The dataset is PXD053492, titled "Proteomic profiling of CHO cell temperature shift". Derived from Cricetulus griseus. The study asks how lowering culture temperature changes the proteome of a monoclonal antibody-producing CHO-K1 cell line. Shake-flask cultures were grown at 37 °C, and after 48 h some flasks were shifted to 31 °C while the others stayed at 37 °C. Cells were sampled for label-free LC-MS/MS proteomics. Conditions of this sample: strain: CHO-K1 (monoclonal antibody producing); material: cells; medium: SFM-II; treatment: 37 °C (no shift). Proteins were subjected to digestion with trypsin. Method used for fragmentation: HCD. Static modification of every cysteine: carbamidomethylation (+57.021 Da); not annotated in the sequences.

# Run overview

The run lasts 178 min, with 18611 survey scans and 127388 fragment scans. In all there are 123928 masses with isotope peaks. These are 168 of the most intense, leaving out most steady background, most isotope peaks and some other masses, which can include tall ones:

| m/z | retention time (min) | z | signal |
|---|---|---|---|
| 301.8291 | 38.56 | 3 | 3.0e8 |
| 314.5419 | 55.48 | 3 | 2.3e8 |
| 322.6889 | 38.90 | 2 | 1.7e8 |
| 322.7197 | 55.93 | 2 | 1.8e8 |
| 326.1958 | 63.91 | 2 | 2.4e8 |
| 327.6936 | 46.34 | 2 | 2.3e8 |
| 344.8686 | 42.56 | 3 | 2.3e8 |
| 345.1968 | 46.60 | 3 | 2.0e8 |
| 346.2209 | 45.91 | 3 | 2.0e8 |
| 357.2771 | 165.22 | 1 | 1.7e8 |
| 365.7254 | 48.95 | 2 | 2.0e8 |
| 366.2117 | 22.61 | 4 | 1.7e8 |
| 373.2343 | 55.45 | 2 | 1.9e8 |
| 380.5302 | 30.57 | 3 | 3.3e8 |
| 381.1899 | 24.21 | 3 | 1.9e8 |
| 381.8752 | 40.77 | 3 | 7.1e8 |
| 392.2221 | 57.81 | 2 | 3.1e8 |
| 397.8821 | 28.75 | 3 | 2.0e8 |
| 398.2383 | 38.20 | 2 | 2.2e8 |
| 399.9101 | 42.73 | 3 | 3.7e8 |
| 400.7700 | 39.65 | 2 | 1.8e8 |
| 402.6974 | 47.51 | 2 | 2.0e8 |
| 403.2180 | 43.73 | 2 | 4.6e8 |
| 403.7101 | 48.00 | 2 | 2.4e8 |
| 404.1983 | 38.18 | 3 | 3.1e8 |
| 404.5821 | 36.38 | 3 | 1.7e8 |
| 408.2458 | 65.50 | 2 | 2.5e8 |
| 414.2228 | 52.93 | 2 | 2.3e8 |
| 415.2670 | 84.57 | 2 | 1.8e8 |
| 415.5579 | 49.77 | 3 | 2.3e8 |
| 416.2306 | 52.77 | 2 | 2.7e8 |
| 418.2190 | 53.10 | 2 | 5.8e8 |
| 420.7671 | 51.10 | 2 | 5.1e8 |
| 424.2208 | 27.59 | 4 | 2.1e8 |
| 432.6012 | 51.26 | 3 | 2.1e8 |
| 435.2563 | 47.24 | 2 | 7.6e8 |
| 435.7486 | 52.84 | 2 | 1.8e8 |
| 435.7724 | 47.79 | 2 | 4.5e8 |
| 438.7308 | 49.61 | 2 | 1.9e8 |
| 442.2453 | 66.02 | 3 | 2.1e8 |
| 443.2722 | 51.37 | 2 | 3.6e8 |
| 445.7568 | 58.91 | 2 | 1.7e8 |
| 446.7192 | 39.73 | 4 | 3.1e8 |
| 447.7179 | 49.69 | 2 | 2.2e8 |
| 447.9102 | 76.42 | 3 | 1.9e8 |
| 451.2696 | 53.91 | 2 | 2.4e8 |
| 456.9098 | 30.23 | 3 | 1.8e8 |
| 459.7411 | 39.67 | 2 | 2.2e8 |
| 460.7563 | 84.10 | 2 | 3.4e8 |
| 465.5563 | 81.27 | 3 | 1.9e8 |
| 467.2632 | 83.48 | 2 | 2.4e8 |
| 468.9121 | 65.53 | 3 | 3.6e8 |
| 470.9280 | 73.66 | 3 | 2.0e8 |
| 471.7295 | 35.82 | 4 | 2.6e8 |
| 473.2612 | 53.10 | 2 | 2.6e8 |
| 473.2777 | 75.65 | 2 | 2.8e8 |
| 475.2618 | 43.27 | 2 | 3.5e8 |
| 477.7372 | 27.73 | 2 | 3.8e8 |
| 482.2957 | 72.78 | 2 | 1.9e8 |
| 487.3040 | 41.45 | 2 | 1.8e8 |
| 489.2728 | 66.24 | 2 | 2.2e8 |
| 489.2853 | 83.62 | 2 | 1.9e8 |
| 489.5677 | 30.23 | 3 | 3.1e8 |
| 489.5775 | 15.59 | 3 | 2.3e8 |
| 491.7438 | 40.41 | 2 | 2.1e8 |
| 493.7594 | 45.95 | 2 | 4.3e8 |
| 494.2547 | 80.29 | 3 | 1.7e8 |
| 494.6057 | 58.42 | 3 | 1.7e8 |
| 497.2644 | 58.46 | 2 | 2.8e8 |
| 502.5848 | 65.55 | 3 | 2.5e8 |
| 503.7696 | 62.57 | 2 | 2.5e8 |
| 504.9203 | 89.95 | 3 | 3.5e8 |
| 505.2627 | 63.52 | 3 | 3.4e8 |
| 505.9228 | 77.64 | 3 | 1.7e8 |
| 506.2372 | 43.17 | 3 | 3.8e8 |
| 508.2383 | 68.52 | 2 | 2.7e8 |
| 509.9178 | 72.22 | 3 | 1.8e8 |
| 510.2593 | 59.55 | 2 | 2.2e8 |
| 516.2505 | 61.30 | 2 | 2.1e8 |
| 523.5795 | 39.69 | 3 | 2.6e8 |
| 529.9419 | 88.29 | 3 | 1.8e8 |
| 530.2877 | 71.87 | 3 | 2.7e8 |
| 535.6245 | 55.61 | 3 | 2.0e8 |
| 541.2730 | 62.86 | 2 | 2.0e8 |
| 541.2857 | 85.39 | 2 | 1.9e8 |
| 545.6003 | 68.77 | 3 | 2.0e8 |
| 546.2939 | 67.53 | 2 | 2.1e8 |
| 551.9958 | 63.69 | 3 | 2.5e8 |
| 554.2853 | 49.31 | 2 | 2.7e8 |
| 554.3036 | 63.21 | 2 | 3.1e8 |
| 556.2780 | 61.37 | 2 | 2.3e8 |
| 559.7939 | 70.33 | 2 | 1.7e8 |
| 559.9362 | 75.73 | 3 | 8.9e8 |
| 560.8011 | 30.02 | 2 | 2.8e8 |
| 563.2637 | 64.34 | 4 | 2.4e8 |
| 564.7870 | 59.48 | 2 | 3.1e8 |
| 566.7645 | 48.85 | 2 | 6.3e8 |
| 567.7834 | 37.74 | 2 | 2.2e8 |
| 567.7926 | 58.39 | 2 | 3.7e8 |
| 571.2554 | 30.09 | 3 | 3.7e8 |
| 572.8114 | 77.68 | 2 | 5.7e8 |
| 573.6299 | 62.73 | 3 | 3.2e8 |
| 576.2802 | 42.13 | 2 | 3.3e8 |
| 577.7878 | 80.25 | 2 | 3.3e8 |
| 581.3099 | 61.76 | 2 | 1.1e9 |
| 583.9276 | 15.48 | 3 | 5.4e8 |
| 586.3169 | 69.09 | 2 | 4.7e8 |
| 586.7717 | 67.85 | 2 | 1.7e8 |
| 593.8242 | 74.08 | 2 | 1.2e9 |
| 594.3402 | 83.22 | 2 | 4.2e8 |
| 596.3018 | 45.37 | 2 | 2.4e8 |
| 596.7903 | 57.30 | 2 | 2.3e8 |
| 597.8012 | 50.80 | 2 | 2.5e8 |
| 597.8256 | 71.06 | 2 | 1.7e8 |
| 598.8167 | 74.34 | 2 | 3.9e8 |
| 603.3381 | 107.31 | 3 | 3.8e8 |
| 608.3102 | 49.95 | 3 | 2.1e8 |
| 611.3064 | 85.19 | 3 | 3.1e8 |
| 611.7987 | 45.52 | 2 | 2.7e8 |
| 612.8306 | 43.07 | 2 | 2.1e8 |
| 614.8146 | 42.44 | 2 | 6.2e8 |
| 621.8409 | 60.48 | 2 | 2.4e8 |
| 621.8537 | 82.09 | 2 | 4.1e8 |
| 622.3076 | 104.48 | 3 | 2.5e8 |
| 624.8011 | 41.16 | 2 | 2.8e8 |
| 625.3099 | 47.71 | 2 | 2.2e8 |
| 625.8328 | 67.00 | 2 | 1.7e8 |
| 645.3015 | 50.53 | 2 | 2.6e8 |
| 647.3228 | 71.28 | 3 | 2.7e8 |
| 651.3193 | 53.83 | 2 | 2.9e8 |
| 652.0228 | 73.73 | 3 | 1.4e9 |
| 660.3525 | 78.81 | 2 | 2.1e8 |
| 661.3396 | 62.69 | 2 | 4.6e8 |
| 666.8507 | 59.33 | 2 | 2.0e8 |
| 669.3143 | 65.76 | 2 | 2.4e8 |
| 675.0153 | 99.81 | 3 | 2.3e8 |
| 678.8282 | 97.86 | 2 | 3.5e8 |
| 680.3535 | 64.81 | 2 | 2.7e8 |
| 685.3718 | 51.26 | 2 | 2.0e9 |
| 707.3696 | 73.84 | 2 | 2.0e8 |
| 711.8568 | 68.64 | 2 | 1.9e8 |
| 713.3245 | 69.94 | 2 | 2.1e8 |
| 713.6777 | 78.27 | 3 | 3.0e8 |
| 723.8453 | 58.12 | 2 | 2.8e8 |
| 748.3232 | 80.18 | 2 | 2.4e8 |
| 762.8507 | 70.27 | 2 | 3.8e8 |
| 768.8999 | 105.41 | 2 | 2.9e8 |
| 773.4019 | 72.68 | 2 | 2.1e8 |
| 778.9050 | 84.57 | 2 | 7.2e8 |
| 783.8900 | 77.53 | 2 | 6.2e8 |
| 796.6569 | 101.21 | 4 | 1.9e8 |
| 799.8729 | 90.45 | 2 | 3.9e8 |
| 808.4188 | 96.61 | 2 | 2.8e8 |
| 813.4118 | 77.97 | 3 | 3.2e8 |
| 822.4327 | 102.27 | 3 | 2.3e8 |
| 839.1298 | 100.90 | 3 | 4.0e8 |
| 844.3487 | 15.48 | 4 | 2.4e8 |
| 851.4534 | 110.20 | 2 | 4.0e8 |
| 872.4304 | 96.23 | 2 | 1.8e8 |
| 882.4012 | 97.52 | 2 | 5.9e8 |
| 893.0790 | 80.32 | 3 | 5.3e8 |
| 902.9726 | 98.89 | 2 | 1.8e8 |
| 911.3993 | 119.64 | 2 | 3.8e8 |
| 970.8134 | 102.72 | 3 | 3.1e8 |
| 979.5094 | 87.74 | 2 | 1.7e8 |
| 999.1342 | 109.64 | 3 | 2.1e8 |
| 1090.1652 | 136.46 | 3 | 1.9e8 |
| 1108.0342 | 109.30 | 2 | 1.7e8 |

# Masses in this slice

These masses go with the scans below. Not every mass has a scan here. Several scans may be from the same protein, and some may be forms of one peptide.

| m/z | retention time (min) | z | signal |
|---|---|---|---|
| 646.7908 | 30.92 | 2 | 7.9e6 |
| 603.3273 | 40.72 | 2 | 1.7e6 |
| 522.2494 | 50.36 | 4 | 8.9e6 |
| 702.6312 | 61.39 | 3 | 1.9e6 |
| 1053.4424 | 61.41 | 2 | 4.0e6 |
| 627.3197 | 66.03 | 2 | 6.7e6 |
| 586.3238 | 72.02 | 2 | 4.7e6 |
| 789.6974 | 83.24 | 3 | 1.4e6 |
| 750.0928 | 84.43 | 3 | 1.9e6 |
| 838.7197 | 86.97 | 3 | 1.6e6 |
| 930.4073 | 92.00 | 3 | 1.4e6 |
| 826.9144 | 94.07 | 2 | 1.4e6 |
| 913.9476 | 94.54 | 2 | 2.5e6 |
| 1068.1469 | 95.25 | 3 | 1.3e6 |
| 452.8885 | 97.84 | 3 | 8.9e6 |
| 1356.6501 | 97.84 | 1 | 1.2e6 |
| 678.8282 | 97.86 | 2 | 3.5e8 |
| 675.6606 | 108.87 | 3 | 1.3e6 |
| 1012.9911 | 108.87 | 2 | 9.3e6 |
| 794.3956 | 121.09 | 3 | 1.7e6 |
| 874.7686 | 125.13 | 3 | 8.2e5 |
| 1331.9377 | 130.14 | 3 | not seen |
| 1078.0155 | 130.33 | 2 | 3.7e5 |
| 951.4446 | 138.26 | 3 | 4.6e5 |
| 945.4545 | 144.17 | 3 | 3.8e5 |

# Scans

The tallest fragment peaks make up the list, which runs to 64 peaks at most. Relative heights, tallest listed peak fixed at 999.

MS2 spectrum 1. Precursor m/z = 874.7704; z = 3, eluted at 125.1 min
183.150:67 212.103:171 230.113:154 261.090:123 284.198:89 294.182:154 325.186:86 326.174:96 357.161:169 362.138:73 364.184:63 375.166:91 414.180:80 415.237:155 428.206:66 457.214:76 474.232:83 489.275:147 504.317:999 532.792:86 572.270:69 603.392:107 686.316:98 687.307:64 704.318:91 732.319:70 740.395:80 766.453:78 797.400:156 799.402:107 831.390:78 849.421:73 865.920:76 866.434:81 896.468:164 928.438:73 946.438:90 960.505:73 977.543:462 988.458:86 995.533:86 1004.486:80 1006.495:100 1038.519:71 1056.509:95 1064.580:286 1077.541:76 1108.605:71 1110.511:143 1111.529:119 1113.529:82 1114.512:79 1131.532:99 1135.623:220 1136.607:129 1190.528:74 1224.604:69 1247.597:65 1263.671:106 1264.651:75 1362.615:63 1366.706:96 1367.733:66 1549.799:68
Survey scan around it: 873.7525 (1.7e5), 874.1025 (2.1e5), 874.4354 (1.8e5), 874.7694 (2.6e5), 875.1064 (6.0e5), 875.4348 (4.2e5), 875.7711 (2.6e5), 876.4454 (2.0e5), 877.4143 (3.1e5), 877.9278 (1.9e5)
Matched peaks: 294.182 is y2 +FK | 504.317 is y4 +PI | 603.392 is y5 +V | 766.453 is y6 +Y | 977.543 is y8 +PN | 489.275 is y8(2+) | 1064.580 is y9 +S | 532.792 is y9(2+) | 1135.623 is y10 +A | 1263.671 is y11 +Q | 1247.597 is y22(2+) | 230.113 is b2 +QT | 474.232 is b4 +IM | 704.318 is b6 +ET | 946.438 is b8 +LE | 1131.532 is b10 +QG | 960.505 is y8-NH3 | 212.103 is b2-H2O | 325.186 is b3-H2O | 326.174 is b3-NH3 | 457.214 is b4-NH3 | 686.316 is b6-H2O | 687.307 is b6-NH3 | 799.402 is b7-H2O | 928.438 is b8-H2O | 1056.509 is b9-H2O | 1113.529 is b10-H2O | 1114.512 is b10-NH3 | 261.090 is ME internal | 357.161 is PMQ internal | 362.138 is MET internal | 375.166 is PNY internal | 414.180 is QGPM internal
Top candidate: QTIMETLEQGPMQASPNYVPIFK [0.99]
Source protein: Exocyst complex component 3 (Exoc3, A0A9J7FDH7)

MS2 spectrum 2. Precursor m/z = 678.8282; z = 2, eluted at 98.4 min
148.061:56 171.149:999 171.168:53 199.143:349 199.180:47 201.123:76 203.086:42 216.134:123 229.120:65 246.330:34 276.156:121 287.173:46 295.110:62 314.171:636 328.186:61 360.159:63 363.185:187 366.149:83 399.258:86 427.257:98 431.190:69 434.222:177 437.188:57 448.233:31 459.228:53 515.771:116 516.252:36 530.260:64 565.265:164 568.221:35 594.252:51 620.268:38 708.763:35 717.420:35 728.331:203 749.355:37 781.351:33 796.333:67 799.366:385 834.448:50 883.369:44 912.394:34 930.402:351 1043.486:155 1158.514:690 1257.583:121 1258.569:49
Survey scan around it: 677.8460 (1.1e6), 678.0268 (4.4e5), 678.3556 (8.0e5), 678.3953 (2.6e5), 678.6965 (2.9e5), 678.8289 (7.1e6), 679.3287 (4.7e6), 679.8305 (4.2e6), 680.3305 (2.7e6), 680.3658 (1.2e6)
Matched peaks: 148.061 is y1 +E | 276.156 is y2 +K | 363.185 is y3 +S | 434.222 is y4 +A | 565.265 is y5 +M | 728.331 is y6 +Y | 799.366 is y7 +A | 930.402 is y8 +M | 1043.486 is y9 +L | 1158.514 is y10 +D | 1257.583 is y11 +V | 199.143 is b2 +VV | 314.171 is b3 +D | 427.257 is b4 +L | 781.351 is y7-H2O | 912.394 is y8-H2O | 171.149 is a2 | 399.258 is a4 | 201.123 is DL-CO internal | 203.086 is MA internal | 216.134 is SK internal | 229.120 is DL internal | 287.173 is ASK internal | 295.110 is YM internal | 328.186 is VDL internal | 360.159 is DLM internal | 366.149 is MAY internal | 437.188 is AYMA internal | 459.228 is VDLM internal
Top candidate: VVDLMAYMASKE [0.99]
Source protein: Glyceraldehyde-3-phosphate dehydrogenase (GAPDH, P17244)

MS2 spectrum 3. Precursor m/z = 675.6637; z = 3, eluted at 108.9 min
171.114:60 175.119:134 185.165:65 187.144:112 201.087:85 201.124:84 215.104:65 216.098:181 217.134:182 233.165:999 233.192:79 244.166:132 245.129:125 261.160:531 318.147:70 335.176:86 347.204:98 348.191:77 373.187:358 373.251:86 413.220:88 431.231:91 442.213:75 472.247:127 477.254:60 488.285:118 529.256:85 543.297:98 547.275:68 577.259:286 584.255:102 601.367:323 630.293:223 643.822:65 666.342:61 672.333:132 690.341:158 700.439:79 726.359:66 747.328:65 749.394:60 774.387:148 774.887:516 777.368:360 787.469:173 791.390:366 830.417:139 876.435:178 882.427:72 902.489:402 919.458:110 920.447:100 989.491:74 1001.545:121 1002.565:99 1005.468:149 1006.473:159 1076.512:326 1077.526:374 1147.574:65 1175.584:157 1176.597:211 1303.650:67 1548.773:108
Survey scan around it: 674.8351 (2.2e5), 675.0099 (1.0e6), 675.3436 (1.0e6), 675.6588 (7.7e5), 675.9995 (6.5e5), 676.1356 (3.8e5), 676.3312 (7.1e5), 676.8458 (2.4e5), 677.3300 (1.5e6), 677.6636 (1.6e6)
Matched peaks: 175.119 is y1 +R | 347.204 is y3 +TA | 577.259 is y5 +DD | 690.341 is y6 +L | 791.390 is y7 +T | 919.458 is y8 +Q | 1147.574 is y10 +EV | 261.160 is b2 +IF | 749.394 is b6 | 672.333 is y6-H2O | 630.293 is y11-NH3(2+) | 233.165 is a2 | 584.255 is PDLEE internal
Top candidate: IFYPDLEEVQTLDDTAR [0.99]
Source protein: Deoxyuridine 5'-triphosphate nucleotidohydrolase (Dut, A0A3L7HGX8)
Probably co-isolated: FLSQPFQVAEVFTGHMGK/3 at m/z 675.01, with 335.176 is y3 | 348.191 is b3 | 529.256 is y5 | 777.368 is y7 | 876.435 is y8 | 1175.584 is y11 | 1303.650 is y12

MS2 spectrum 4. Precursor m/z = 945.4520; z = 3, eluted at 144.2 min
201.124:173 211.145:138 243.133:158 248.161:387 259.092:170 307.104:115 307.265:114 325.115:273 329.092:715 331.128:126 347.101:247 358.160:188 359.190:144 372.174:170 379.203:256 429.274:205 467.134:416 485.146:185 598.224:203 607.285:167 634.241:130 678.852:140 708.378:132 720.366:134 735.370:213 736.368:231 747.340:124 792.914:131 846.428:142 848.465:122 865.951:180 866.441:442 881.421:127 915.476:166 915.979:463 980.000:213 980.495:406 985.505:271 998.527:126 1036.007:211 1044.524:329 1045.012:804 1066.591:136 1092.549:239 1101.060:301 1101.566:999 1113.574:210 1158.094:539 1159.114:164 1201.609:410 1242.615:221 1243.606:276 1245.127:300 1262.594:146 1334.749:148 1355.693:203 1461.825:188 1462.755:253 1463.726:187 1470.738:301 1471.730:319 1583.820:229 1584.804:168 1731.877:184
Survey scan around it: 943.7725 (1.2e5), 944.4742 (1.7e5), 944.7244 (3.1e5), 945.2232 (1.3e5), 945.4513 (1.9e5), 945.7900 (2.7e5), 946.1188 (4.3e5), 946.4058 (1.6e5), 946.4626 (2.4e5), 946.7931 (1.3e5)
Matched peaks: 248.161 is y2 +TK | 379.203 is y3 +M | 735.370 is y6 +NEL | 848.465 is y7 +L | 985.505 is y8 +H | 1113.574 is y9 +Q | 1242.615 is y10 +E | 1355.693 is y11 +L | 1470.738 is y12 +D | 1583.820 is y13 +L | 865.951 is y14(2+) +F | 915.476 is y15(2+) +V | 980.000 is y16(2+) +E | 1044.524 is y17(2+) +E | 1101.060 is y18(2+) +L | 347.101 is b3 +EGC | 634.241 is b6 +SSL | 747.340 is b7 +L | 359.190 is y6-H2O(2+) | 1036.007 is y17-NH3(2+) | 1092.549 is y18-NH3(2+) | 329.092 is b3-H2O | 358.160 is EEV internal | 372.174 is LEE internal | 980.495 is y16(2+)+i | 1471.730 is y12+i
Top candidate: EGCSSLLEEVFLDLEQHLNELMTK [0.99]
Source protein: Exocyst complex component 3 (Exoc3, A0A9J7FDH7)

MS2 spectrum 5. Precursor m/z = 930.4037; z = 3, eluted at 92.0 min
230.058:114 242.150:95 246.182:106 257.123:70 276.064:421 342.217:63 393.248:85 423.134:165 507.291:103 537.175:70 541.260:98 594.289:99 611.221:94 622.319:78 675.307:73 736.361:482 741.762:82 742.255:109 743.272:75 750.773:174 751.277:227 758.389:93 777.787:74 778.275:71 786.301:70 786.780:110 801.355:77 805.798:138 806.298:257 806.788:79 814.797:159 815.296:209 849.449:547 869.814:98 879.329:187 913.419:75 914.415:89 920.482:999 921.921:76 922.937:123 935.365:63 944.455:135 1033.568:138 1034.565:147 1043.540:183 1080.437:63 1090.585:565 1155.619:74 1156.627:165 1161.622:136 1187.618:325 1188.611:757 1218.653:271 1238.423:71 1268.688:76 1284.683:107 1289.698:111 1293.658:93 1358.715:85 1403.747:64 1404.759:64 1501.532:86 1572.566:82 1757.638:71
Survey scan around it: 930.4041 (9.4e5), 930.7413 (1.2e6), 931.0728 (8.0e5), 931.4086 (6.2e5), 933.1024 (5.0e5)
Matched peaks: 246.182 is y2 +VK | 393.248 is y3 +F | 507.291 is y4 +N | 622.319 is y5 +D | 736.361 is y6 +N | 849.449 is y7 +L | 920.482 is y8 +A | 1033.568 is y9 +I | 1090.585 is y10 +G | 1161.622 is y11 +A | 1218.653 is y12 +G | 1289.698 is y13 +A | 276.064 is b2 +CD | 423.134 is b3 +F | 537.175 is b4 +N | 1238.423 is b11 | 750.773 is b13(2+) +FD | 786.301 is b14(2+) +A | 814.797 is b15(2+) +G | 935.365 is b18(2+) +AGI | 741.762 is b13-H2O(2+) | 742.255 is b13-NH3(2+) | 777.787 is b14-NH3(2+) | 805.798 is b15-H2O(2+) | 806.298 is b15-NH3(2+) | 869.814 is b17-H2O(2+) | 242.150 is AGI internal | 257.123 is AGAG internal | 751.277 is b13(2+)+i | 815.296 is b15(2+)+i | 1034.565 is y9+i
Top candidate: CDFNSDSHSSTFDAGAGIALNDNFVK [0.99]
Source protein: Glyceraldehyde-3-phosphate dehydrogenase (GAPDH, P17244)

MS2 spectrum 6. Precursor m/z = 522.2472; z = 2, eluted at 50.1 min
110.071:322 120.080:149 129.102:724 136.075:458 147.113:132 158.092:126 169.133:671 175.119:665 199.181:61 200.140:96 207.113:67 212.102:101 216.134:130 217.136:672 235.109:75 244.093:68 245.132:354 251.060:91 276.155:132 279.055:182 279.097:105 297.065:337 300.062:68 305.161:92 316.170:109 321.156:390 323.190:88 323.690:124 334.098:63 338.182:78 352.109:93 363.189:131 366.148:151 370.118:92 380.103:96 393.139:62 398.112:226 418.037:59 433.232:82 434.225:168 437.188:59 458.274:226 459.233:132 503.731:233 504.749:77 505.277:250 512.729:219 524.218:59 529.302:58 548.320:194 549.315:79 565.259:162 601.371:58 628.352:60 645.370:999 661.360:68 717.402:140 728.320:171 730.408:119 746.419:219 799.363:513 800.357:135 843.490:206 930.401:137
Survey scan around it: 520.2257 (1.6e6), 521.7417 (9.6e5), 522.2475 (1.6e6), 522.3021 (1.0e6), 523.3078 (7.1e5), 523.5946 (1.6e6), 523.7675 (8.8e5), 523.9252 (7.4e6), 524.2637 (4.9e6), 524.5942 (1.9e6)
Against scan 2, this peptide measures about 313.16 Da lighter. The peaks in common include scan 2's y2, y3, y4, y5, y6, y7 and y8.
Matched peaks: 276.155 is y2 +KE | 363.189 is y3 +S | 434.225 is y4 +A | 565.259 is y5 +M | 728.320 is y6 +Y | 799.363 is y7 +A | 930.401 is y8 +M | 245.132 is b2 +LM | 316.170 is b3 +A | 217.136 is a2 | 366.148 is MAY internal | 437.188 is AYMA internal | 136.075 is imm. Y
Top candidate: LMAYMASKE [0.99]
Source protein: Glyceraldehyde-3-phosphate dehydrogenase (GAPDH, P17244)

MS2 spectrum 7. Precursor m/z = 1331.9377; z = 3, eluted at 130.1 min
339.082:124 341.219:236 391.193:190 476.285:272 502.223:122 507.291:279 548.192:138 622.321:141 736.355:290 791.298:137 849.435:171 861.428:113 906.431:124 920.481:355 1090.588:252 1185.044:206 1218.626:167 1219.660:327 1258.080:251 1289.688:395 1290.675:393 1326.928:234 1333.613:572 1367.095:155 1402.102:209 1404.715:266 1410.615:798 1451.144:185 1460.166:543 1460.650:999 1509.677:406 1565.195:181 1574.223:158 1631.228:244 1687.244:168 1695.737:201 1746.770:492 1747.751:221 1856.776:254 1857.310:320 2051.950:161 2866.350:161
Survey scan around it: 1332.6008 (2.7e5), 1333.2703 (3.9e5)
Against scan 5, this peptide measures about 1204.60 Da heavier. Shared peaks include scan 5's y4, y5, y6, y7, y8, y10, y12 and y13.
Matched peaks: 507.291 is y4 | 622.321 is y5 +D | 736.355 is y6 +N | 849.435 is y7 +L | 920.481 is y8 +A | 1090.588 is y10 +GI | 1218.626 is y12 +GA | 1289.688 is y13 +A | 1404.715 is y14 +D | 861.428 is y17-H2O(2+)
Top candidate: ILGYTEDQVVSCDFNSDSHSSTFDAGAGIALNDNFVK [0.90]
Source protein: Glyceraldehyde-3-phosphate dehydrogenase (GAPDH, P17244)

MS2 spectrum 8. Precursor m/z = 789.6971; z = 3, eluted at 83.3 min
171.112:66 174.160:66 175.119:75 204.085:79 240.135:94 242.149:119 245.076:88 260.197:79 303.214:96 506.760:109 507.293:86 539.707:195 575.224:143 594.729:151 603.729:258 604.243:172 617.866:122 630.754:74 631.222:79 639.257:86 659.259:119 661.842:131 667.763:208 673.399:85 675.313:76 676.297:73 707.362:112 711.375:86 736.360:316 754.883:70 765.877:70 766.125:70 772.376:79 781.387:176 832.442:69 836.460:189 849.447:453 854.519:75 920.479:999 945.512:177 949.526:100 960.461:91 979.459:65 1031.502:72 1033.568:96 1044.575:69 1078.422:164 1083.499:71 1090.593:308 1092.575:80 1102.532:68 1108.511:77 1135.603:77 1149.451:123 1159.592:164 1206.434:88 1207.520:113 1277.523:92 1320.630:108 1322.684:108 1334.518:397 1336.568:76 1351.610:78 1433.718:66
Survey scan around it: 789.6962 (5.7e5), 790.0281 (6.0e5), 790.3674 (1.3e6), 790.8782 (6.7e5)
Relative to scan 5, the neutral mass is about 422.12 Da lighter. Recurring here: scan 5's y4, y6, y7, y8, y9 and y10. Moved by the same mass, divided by the ion's charge: scan 5's b13(2+) to 539.707 (b10(2+) here), b15(2+) to 603.729 (b12(2+) here).
Matched peaks: 507.293 is y4 | 736.360 is y6 +ND | 849.447 is y7 +L | 920.479 is y8 +A | 1033.568 is y9 +I | 1090.593 is y10 +G | 1083.499 is y21(2+) | 1078.422 is b10 | 539.707 is b10(2+) | 1149.451 is b11 +A | 575.224 is b11(2+) | 603.729 is b12(2+) +G | 1277.523 is b13 +A | 639.257 is b13(2+) | 1334.518 is b14 +G | 667.763 is b14(2+) | 594.729 is b12-H2O(2+) | 630.754 is b13-NH3(2+) | 659.259 is b14-NH3(2+) | 171.112 is GI internal | 242.149 is AGI internal
Top candidate: NSDSHSSTFDAGAGIALNDNFVK [0.90]
Source protein: Glyceraldehyde-3-phosphate dehydrogenase (GAPDH, P17244)

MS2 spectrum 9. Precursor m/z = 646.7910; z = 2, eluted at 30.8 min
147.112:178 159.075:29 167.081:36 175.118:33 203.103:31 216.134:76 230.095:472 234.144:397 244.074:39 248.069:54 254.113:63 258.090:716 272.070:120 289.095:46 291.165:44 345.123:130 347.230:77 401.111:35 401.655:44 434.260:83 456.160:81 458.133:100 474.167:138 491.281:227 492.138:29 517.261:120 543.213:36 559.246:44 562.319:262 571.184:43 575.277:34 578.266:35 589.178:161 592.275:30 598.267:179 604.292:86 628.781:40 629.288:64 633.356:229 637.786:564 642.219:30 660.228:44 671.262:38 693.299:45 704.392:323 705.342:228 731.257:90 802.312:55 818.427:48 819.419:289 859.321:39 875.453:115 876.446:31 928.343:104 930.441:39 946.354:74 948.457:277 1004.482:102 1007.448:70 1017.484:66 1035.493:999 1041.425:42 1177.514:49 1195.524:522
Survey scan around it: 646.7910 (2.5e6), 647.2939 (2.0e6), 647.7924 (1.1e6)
Matched peaks: 147.112 is y1 +K | 234.144 is y2 +S | 347.230 is y3 +I | 434.260 is y4 +S | 491.281 is y5 +G | 562.319 is y6 +A | 633.356 is y7 +A | 704.392 is y8 +A | 819.419 is y9 +D | 948.457 is y10 +E | 1035.493 is y11 +S | 1195.524 is y12 +C | 598.267 is y12(2+) | 258.090 is b2 +PC | 345.123 is b3 +S | 474.167 is b4 +E | 660.228 is b6 +DA | 859.321 is b9 +AAG | 946.354 is b10 +S | 216.134 is y2-H2O | 1017.484 is y11-H2O | 1177.514 is y12-H2O | 571.184 is b5-H2O | 642.219 is b6-H2O | 928.343 is b10-H2O | 1041.425 is b11-H2O | 230.095 is a2 | 637.786 is precursor-H2O(2+) | 248.069 is CS internal | 492.138 is CSED internal
Top candidate: PCSEDAAAGSISK [0.99]
Source protein: Deoxyuridine 5'-triphosphate nucleotidohydrolase (Dut, A0A3L7HGX8)

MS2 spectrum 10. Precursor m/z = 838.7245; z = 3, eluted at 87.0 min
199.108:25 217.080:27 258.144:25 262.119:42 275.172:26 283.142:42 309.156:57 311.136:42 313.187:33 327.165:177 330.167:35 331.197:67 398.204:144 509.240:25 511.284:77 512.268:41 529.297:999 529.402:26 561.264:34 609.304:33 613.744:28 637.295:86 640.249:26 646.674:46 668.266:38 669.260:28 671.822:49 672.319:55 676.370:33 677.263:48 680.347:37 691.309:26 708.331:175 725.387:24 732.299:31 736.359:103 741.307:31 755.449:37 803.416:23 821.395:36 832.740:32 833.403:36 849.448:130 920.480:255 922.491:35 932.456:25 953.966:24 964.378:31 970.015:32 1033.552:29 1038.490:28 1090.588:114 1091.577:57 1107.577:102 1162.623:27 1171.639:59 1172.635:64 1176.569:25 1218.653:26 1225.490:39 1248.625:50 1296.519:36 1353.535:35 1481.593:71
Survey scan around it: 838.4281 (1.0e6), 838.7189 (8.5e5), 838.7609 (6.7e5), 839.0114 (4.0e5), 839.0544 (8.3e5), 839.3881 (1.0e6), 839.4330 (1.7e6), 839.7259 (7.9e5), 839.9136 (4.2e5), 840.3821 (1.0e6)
Relative to scan 8, the neutral mass is about 147.08 Da heavier. Recurring here: that scan's y6, y7, y8, y9 and y10. Moved by the same mass, divided by the ion's charge: scan 8's b10 to 1225.490 (b11 here), b11 to 1296.519 (b12 here), b12(2+) to 677.263 (b13(2+) here), b14 to 1481.593 (b15 here), b14(2+) to 741.307 (b15(2+) here).
Matched peaks: 736.359 is y6 | 849.448 is y7 +L | 920.480 is y8 +A | 1033.552 is y9 +I | 1090.588 is y10 +G | 1218.653 is y12 +GA | 262.119 is b2 +FN | 1225.490 is b11 | 1296.519 is b12 +A | 1353.535 is b13 +G | 677.263 is b13(2+) | 1481.593 is b15 +AG | 741.307 is b15(2+) | 640.249 is b12-NH3(2+) | 668.266 is b13-H2O(2+) | 732.299 is b15-H2O(2+) | 313.187 is AGIA internal
Top candidate: FNSDSHSSTFDAGAGIALNDNFVK [0.90]
Source protein: Glyceraldehyde-3-phosphate dehydrogenase (GAPDH, P17244)

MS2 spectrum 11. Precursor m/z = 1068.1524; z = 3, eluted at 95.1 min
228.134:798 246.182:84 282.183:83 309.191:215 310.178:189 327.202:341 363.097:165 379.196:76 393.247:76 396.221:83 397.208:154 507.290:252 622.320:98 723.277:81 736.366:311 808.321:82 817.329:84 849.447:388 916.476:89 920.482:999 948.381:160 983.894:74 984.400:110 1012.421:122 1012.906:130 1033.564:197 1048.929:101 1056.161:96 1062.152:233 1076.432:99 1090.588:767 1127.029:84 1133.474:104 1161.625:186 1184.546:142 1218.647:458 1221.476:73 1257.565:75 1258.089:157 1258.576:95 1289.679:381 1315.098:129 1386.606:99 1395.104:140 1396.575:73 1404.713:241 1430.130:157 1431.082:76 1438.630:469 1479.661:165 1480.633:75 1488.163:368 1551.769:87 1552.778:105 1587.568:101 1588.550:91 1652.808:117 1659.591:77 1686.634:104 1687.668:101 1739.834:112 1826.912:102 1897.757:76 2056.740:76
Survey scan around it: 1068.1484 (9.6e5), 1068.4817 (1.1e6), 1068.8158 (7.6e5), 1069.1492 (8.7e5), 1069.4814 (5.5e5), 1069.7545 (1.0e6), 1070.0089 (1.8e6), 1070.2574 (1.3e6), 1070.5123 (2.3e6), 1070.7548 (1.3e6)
Relative to scan 5, this peptide measures about 413.25 Da heavier. Shared peaks include scan 5's y6, y7, y8, y9, y10, y11, y12 and y13.
Matched peaks: 246.182 is y2 +VK | 393.247 is y3 +F | 507.290 is y4 +N | 622.320 is y5 +D | 736.366 is y6 +N | 849.447 is y7 +L | 920.482 is y8 +A | 1033.564 is y9 +I | 1090.588 is y10 +G | 1161.625 is y11 +A | 1218.647 is y12 +G | 1289.679 is y13 +A | 1404.713 is y14 +D | 1551.769 is y15 +F | 1652.808 is y16 +T | 1739.834 is y17 +S | 1826.912 is y18 +S | 1127.029 is y22(2+) | 1257.565 is y24(2+) +FN | 1315.098 is y25(2+) +D | 1395.104 is y26(2+) +C | 1438.630 is y27(2+) +S | 1488.163 is y28(2+) +V | 228.134 is b2 +QV | 327.202 is b3 +V | 1386.606 is y26-NH3(2+) | 1430.130 is y27-NH3(2+) | 1479.661 is y28-NH3(2+) | 309.191 is b3-H2O | 310.178 is b3-NH3 | 396.221 is b4-H2O | 397.208 is b4-NH3 | 1221.476 is b11-H2O | 723.277 is b13-H2O(2+) | 817.329 is b15-H2O(2+) | 948.381 is b17-H2O(2+) | 983.894 is b18-H2O(2+) | 984.400 is b18-NH3(2+) | 1012.421 is b19-H2O(2+) | 1012.906 is b19-NH3(2+) | 1076.432 is b21-H2O(2+) | 1133.474 is b22-NH3(2+) | 1396.575 is b27-H2O(2+) | 1062.152 is precursor-H2O(3+) | 363.097 is SCD internal | 1552.778 is y15+i
Top candidate: QVVSCDFNSDSHSSTFDAGAGIALNDNFVK [0.99]
Source protein: Glyceraldehyde-3-phosphate dehydrogenase (GAPDH, P17244)

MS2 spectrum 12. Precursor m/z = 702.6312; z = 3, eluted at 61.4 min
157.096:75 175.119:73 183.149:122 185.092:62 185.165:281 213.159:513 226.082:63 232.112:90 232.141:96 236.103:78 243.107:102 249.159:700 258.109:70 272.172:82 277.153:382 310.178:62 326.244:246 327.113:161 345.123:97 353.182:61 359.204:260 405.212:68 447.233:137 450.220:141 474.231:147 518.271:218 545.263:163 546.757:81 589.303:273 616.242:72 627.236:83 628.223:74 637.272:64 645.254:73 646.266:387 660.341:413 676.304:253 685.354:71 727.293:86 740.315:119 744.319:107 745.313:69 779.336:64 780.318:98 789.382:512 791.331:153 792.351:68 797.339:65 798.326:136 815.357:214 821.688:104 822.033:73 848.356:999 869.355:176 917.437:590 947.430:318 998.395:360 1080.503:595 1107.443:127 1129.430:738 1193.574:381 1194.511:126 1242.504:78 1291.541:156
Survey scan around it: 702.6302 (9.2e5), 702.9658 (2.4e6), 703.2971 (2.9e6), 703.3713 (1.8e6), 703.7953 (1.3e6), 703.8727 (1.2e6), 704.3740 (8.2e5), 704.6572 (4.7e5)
Matched peaks: 175.119 is y1 +R | 272.172 is y2 +P | 359.204 is y3 +S | 474.231 is y4 +D | 545.263 is y5 +A | 676.304 is y6 +M | 791.331 is y7 +D | 848.356 is y8 +G | 947.430 is y9 +V | 1107.443 is y10 +C | 1194.511 is y11 +S | 1291.541 is y12 +P | 646.266 is y12(2+) | 243.107 is b2 +NQ | 645.254 is b6 | 744.319 is b7 +V | 815.357 is b8 +A | 637.272 is y12-H2O(2+) | 226.082 is b2-NH3 | 627.236 is b6-H2O | 628.223 is b6-NH3 | 727.293 is b7-NH3 | 797.339 is b8-H2O | 798.326 is b8-NH3 | 327.113 is PSC-H2O internal | 345.123 is PSC internal | 616.242 is PSCVGD internal
Top candidate: NQEGSEVAPSCVGDMADSPR [0.99]
Source protein: Septin-9 (Septin9, A0A9J7JUL8)
Probably co-isolated: LVLYQEAAATNGR/2 at m/z 703.37, with 213.159 is b2 | 232.141 is y2 | 326.244 is b3 | 447.233 is y4 | 518.271 is y5 | 589.303 is y6 | 660.341 is y7 | 789.382 is y8 | 917.437 is y9 | 1080.503 is y10

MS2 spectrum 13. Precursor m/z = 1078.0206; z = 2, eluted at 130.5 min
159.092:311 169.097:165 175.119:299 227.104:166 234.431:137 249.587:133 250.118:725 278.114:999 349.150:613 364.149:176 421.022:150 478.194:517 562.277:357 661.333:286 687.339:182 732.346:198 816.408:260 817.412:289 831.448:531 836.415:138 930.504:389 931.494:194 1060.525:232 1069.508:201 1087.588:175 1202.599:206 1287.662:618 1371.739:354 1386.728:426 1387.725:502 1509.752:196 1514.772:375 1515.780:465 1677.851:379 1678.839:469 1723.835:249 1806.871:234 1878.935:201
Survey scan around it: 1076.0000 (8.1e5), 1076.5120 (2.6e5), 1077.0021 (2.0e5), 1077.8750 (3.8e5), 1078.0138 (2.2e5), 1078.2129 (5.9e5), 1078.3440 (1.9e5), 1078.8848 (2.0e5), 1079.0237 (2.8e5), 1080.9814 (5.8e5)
Matched peaks: no ion series assigned
Top candidate: no reliable match

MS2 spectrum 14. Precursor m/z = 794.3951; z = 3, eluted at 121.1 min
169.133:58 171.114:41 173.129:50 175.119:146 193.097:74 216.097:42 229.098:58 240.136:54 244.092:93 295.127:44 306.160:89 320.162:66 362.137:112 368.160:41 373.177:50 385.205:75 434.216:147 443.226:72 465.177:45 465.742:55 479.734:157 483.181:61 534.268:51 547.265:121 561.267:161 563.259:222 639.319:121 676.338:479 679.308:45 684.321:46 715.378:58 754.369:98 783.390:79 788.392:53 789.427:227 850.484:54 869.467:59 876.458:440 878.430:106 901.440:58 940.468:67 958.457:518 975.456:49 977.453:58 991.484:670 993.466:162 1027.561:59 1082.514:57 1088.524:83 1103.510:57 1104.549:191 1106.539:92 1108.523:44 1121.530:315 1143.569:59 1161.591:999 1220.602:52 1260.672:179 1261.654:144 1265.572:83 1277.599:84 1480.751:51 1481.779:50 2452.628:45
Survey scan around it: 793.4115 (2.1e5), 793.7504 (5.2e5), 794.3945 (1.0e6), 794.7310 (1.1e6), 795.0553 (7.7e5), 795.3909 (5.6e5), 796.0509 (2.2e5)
Matched peaks: 175.119 is y1 +R | 306.160 is y2 +M | 434.216 is y3 +Q | 563.259 is y4 +E | 676.338 is y5 +L | 789.427 is y6 +I | 876.458 is y7 +S | 991.484 is y8 +D | 1161.591 is y10 +GI | 1260.672 is y11 +V | 1480.751 is y13 +GY | 244.092 is b2 +NE | 443.226 is b4 +KA | 754.369 is b7 +PVD | 901.440 is b8 +F | 958.457 is b9 +G | 479.734 is b9(2+) | 1121.530 is b10 +Y | 561.267 is b10(2+) | 1220.602 is b11 +V | 1277.599 is b12 +G | 639.319 is b12(2+) | 1143.569 is y10-H2O | 940.468 is b9-H2O | 1103.510 is b10-H2O | 216.097 is a2 | 788.392 is precursor-H2O(3+) | 171.114 is GI internal | 320.162 is GYV internal | 368.160 is FGY internal | 385.205 is VGID internal | 679.308 is PVDFGY internal
Top candidate: NEKAPVDFGYVGIDSILEQMR [0.99]
Source protein: Septin-9 (Septin9, A0A9J7JUL8)

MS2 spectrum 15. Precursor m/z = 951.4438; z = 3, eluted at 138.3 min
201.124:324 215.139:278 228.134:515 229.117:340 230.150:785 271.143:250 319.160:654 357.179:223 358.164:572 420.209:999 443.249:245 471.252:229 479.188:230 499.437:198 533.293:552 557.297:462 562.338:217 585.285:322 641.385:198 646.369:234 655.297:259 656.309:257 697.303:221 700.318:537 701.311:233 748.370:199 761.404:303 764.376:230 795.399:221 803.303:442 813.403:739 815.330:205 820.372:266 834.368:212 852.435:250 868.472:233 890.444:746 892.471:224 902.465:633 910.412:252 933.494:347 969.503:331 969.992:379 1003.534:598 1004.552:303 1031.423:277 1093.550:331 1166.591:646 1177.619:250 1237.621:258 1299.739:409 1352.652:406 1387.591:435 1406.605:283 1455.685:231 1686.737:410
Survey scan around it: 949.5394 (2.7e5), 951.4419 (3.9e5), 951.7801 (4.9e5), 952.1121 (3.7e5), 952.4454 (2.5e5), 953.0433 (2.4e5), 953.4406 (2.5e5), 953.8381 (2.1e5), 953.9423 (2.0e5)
Matched peaks: 319.160 is y3 +KGD | 420.209 is y4 +T | 533.293 is y5 +I | 646.369 is y6 +L | 761.404 is y7 +D | 890.444 is y8 +E | 1003.534 is y9 +I | 1166.591 is y10 +Y | 1237.621 is y11 +A | 1352.652 is y12 +D | 228.134 is b2 +VQ | 357.179 is b3 +E | 585.285 is b5 +DI | 700.318 is b6 +D | 813.403 is b7 +I | 1387.591 is b12 | 1686.737 is b15 +LDA | 795.399 is b7-H2O | 910.412 is b8-NH3 | 557.297 is a5 | 201.124 is DI-CO internal | 215.139 is IT internal | 229.117 is DI internal | 230.150 is TK internal | 358.164 is EDI internal | 443.249 is DLIT internal
Top candidate: VQEDIDINTDDELDAYIEDLITKGD [0.99]
Source protein: MORC family CW-type zinc finger protein 2B-like protein (H671_1g2944, A0A061IPB8)

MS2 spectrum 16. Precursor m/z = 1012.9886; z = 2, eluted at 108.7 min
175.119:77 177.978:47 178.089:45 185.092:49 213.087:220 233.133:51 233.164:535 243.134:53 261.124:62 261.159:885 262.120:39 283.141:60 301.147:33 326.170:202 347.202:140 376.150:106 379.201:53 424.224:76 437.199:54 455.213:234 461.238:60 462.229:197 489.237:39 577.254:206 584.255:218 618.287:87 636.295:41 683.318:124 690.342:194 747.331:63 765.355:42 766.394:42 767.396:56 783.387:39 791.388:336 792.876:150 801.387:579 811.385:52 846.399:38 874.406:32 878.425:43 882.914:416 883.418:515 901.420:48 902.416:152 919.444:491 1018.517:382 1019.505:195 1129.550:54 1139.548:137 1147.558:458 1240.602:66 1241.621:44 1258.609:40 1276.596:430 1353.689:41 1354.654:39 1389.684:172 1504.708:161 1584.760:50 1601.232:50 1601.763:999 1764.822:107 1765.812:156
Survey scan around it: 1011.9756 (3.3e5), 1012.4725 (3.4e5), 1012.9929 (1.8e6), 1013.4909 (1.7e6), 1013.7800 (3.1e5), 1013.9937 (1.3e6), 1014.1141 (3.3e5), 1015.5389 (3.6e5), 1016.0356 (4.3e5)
Same neutral mass as scan 3, at another charge and at about the same time. The peaks in common include scan 3's b2, y1, y3, y5, y6, y7, y8 and y10.
Matched peaks: 175.119 is y1 +R | 347.202 is y3 +TA | 462.229 is y4 +D | 577.254 is y5 +D | 690.342 is y6 +L | 791.388 is y7 +T | 919.444 is y8 +Q | 1018.517 is y9 +V | 1147.558 is y10 +E | 1276.596 is y11 +E | 1389.684 is y12 +L | 1504.708 is y13 +D | 1601.763 is y14 +P | 801.387 is y14(2+) | 1764.822 is y15 +Y | 882.914 is y15(2+) | 261.159 is b2 +IF | 424.224 is b3 +Y | 636.295 is b5 +PD | 878.425 is b7 +LE | 902.416 is y8-NH3 | 1129.550 is y10-H2O | 792.876 is y14-NH3(2+) | 874.406 is y15-NH3(2+) | 618.287 is b5-H2O | 233.164 is a2 | 185.092 is PD-CO internal | 213.087 is PD internal | 243.134 is LE internal | 261.124 is YP internal | 326.170 is PDL internal | 376.150 is YPD internal | 455.213 is PDLE internal | 584.255 is PDLEE internal | 683.318 is PDLEEV internal | 883.418 is y15(2+)+i | 1765.812 is y15+i
Top candidate: IFYPDLEEVQTLDDTAR [0.99]
Source protein: Deoxyuridine 5'-triphosphate nucleotidohydrolase (Dut, A0A3L7HGX8)

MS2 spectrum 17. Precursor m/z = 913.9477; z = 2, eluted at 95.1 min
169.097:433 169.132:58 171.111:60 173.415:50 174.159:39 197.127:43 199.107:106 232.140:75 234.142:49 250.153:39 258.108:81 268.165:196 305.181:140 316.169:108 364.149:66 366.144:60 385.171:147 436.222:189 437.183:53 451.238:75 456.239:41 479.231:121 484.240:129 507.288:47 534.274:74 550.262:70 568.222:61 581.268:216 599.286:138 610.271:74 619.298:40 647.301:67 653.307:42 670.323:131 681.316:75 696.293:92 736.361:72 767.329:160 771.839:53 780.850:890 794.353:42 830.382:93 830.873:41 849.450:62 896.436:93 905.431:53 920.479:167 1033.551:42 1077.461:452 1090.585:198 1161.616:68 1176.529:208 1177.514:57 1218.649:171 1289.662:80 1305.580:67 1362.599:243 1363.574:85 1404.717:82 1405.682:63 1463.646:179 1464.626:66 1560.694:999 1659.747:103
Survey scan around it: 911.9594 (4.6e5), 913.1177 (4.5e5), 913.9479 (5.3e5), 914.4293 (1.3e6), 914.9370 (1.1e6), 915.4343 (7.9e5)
Relative to scan 8, this peptide measures about 540.19 Da lighter. The peaks in common include that scan's y4, y6, y7, y8, y9 and y10.
Matched peaks: 507.288 is y4 | 736.361 is y6 +ND | 849.450 is y7 +L | 920.479 is y8 +A | 1033.551 is y9 +I | 1090.585 is y10 +G | 1161.616 is y11 +A | 1218.649 is y12 +G | 1289.662 is y13 +A | 1404.717 is y14 +D | 258.108 is b3-H2O | 905.431 is precursor-NH3(2+)
Top candidate: SSTFDAGAGIALNDNFVK [0.90]
Source protein: Glyceraldehyde-3-phosphate dehydrogenase (GAPDH, P17244)

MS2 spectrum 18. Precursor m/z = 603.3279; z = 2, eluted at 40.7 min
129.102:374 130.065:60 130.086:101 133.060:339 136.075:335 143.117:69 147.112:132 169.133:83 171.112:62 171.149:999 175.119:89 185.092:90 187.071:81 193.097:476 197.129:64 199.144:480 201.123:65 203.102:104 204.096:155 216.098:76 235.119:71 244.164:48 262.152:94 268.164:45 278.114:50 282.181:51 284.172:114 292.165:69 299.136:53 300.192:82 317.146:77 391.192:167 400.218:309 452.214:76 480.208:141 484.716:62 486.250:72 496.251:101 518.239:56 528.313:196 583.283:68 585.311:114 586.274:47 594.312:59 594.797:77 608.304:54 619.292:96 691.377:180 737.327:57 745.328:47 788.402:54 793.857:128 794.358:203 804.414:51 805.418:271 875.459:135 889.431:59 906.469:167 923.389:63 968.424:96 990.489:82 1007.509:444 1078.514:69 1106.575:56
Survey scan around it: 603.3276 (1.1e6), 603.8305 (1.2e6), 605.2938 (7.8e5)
Matched peaks: 133.060 is y1 +N | 204.096 is y2 +A | 400.218 is y4 +PV | 528.313 is y5 +K | 691.377 is y6 +Y | 805.418 is y7 +N | 906.469 is y8 +T | 1007.509 is y9 +T | 1106.575 is y10 +V | 199.144 is b2 +VV | 300.192 is b3 +T | 187.071 is y2-NH3 | 889.431 is y8-NH3 | 990.489 is y9-NH3 | 282.181 is b3-H2O | 171.149 is a2 | 143.117 is VA-CO internal | 169.133 is PV-CO internal | 171.112 is VA internal | 185.092 is TT-H2O internal | 197.129 is PV internal | 201.123 is VT internal | 203.102 is TT internal | 216.098 is TN internal | 268.164 is PVA internal | 278.114 is NY internal | 292.165 is YK internal | 299.136 is TTN-H2O internal | 317.146 is TTN internal | 480.208 is TTNY internal | 136.075 is imm. Y
Top candidate: VVTTNYKPVAN [0.99]
Source protein: General transcription factor IIF subunit 2 (Gtf2f2, G3H834)

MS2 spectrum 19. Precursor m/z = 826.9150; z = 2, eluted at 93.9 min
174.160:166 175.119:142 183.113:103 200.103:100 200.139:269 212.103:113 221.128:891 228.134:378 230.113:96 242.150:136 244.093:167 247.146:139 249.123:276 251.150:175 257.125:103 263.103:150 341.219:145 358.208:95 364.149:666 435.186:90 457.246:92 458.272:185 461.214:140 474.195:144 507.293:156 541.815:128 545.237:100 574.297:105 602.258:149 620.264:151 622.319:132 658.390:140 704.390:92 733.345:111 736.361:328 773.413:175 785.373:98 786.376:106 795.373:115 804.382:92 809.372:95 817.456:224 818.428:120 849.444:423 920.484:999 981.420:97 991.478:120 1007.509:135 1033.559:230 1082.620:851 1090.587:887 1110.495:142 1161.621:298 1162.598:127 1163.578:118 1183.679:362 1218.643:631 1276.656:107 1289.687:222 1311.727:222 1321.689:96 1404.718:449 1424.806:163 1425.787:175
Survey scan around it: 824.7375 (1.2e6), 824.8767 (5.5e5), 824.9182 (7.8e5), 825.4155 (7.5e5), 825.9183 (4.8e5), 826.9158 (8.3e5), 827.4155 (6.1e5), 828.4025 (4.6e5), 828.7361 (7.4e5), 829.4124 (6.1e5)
Compared with scan 17, the neutral mass is about 174.07 Da lighter. Recurring here: scan 17's y7, y8, y9, y10, y11, y12, y13 and y14.
Matched peaks: 507.293 is y4 | 622.319 is y5 +D | 736.361 is y6 +N | 849.444 is y7 +L | 920.484 is y8 +A | 1033.559 is y9 +I | 1090.587 is y10 +G | 1161.621 is y11 +A | 1218.643 is y12 +G | 1289.687 is y13 +A | 1404.718 is y14 +D | 249.123 is b2 +TF | 364.149 is b3 +D | 435.186 is b4 +A | 620.264 is b7 +GAG | 733.345 is b8 +I | 804.382 is b9 +A | 474.195 is b5-H2O | 545.237 is b6-H2O | 602.258 is b7-H2O | 786.376 is b9-H2O | 221.128 is a2 | 200.103 is AGA internal | 200.139 is LN-CO internal | 228.134 is LN internal | 242.150 is AGI internal | 244.093 is DAG internal | 257.125 is AGAG internal | 263.103 is FD internal
Top candidate: TFDAGAGIALNDNFVK [0.99]
Source protein: Glyceraldehyde-3-phosphate dehydrogenase (GAPDH, P17244)

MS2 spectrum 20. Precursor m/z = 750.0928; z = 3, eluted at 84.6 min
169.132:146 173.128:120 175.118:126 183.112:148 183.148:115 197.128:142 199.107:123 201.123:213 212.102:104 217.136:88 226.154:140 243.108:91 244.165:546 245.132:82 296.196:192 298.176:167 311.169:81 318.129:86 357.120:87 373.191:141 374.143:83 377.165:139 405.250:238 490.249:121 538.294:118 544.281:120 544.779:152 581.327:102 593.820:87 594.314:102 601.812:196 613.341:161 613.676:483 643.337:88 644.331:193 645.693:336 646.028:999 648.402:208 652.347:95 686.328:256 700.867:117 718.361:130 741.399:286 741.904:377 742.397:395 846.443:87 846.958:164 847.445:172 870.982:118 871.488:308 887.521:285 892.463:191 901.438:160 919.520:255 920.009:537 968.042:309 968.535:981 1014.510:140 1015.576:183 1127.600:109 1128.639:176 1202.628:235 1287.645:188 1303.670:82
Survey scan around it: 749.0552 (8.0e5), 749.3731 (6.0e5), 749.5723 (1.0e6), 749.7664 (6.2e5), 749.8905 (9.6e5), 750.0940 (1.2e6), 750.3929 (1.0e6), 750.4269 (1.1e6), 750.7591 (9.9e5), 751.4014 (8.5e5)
Matched peaks: 244.165 is y2 +PK | 648.402 is y6 | 870.982 is y17(2+) | 919.520 is y18(2+) +P | 968.042 is y19(2+) +P | 645.693 is y19(3+) | 201.123 is b2 +VT | 700.867 is b14(2+) | 226.154 is y2-H2O | 1015.576 is y20-H2O(2+) | 183.112 is b2-H2O | 296.196 is b3-H2O | 741.399 is b15-H2O(2+) | 741.904 is b15-NH3(2+) | 173.128 is a2 | 298.176 is VTP internal | 405.250 is IPPP internal
Top candidate: VTIPPPSSVAISNHVTPPPIPK [0.90]
Source protein: Adaptin ear-binding coat-associated protein 1 (Necap1, A0A8C2MB26)

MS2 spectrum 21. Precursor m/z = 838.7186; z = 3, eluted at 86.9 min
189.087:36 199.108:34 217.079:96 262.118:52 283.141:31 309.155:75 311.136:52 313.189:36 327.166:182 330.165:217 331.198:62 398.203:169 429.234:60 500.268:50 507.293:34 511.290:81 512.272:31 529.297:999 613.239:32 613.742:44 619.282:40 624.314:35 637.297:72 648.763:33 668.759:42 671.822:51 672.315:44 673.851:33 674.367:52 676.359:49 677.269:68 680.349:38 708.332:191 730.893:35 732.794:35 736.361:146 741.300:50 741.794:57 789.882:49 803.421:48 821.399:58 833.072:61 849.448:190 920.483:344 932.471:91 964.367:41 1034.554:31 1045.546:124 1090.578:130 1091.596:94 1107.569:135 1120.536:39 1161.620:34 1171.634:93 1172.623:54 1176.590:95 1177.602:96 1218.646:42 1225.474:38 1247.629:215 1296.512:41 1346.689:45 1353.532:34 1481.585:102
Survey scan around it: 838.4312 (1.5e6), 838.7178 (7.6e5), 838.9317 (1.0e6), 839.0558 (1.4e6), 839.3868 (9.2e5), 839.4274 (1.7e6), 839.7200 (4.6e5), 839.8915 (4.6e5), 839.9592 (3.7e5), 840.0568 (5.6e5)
Same precursor as scan 10 and at about the same time. Recurring here: scan 10's b13(2+), b15, b15(2+), y6, y7, y8, y10 and y12.
Matched peaks: 507.293 is y4 | 736.361 is y6 +ND | 849.448 is y7 +L | 920.483 is y8 +A | 1090.578 is y10 +GI | 1161.620 is y11 +A | 1218.646 is y12 +G | 262.118 is b2 +FN | 1225.474 is b11 | 613.239 is b11(2+) | 1296.512 is b12 +A | 648.763 is b12(2+) | 1353.532 is b13 +G | 677.269 is b13(2+) | 1481.585 is b15 +AG | 741.300 is b15(2+) | 668.759 is b13-NH3(2+) | 732.794 is b15-NH3(2+) | 313.189 is AGIA internal | 613.742 is b11(2+)+i
Top candidate: FNSDSHSSTFDAGAGIALNDNFVK [0.90]
Source protein: Glyceraldehyde-3-phosphate dehydrogenase (GAPDH, P17244)

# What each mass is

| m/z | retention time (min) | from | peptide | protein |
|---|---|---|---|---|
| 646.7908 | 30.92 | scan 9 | PCSEDAAAGSISK | Dut |
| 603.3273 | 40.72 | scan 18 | VVTTNYKPVAN | Gtf2f2 |
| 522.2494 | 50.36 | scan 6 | LMAYMASKE | GAPDH |
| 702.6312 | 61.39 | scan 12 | NQEGSEVAPSCVGDMADSPR | Septin9 |
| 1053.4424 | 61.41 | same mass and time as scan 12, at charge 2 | NQEGSEVAPSCVGDMADSPR | Septin9 |
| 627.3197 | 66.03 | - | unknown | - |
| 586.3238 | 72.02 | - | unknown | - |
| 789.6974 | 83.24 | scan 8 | NSDSHSSTFDAGAGIALNDNFVK | GAPDH |
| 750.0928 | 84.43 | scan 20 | VTIPPPSSVAISNHVTPPPIPK | Necap1 |
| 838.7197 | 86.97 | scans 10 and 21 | FNSDSHSSTFDAGAGIALNDNFVK | GAPDH |
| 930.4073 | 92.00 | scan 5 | CDFNSDSHSSTFDAGAGIALNDNFVK | GAPDH |
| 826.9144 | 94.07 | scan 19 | TFDAGAGIALNDNFVK | GAPDH |
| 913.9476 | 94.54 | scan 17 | SSTFDAGAGIALNDNFVK | GAPDH |
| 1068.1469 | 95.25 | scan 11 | QVVSCDFNSDSHSSTFDAGAGIALNDNFVK | GAPDH |
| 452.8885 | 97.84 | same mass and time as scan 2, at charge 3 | VVDLMAYMASKE | GAPDH |
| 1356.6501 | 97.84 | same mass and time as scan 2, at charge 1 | VVDLMAYMASKE | GAPDH |
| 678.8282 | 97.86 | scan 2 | VVDLMAYMASKE | GAPDH |
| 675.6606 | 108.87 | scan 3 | IFYPDLEEVQTLDDTAR | Dut |
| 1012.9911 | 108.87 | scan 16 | IFYPDLEEVQTLDDTAR | Dut |
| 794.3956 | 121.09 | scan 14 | NEKAPVDFGYVGIDSILEQMR | Septin9 |
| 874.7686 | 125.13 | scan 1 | QTIMETLEQGPMQASPNYVPIFK | Exoc3 |
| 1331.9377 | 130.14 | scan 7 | ILGYTEDQVVSCDFNSDSHSSTFDAGAGIALNDNFVK | GAPDH |
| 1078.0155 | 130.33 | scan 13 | unknown | - |
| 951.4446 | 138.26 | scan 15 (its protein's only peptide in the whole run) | VQEDIDINTDDELDAYIEDLITKGD | MORC family CW-type zinc finger protein 2B-like protein (A0A061IPB8) (rests on one peptide) |
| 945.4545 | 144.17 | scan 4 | EGCSSLLEEVFLDLEQHLNELMTK | Exoc3 |

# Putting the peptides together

- Scans 1 and 4: 2 peptides of Exocyst complex component 3 (Exoc3, A0A9J7FDH7). These scans cover residues 568-591 and 740-762 of its 776 residues.
- Scans 2, 5, 6, 7, 8, 10, 11, 17, 19 and 21: 9 peptides of Glyceraldehyde-3-phosphate dehydrogenase (GAPDH, P17244). These scans cover residues 271-307 and 322-333 of its 333 residues.
- Scans 3, 9 and 16: 2 peptides of Deoxyuridine 5'-triphosphate nucleotidohydrolase (Dut, A0A3L7HGX8). These scans cover residues 2-14 and 135-151 of its 162 residues.
- Scans 12 and 14: 2 peptides of Septin-9 (Septin9, A0A9J7JUL8). These scans cover residues 258-277 and 289-309 of its 606 residues.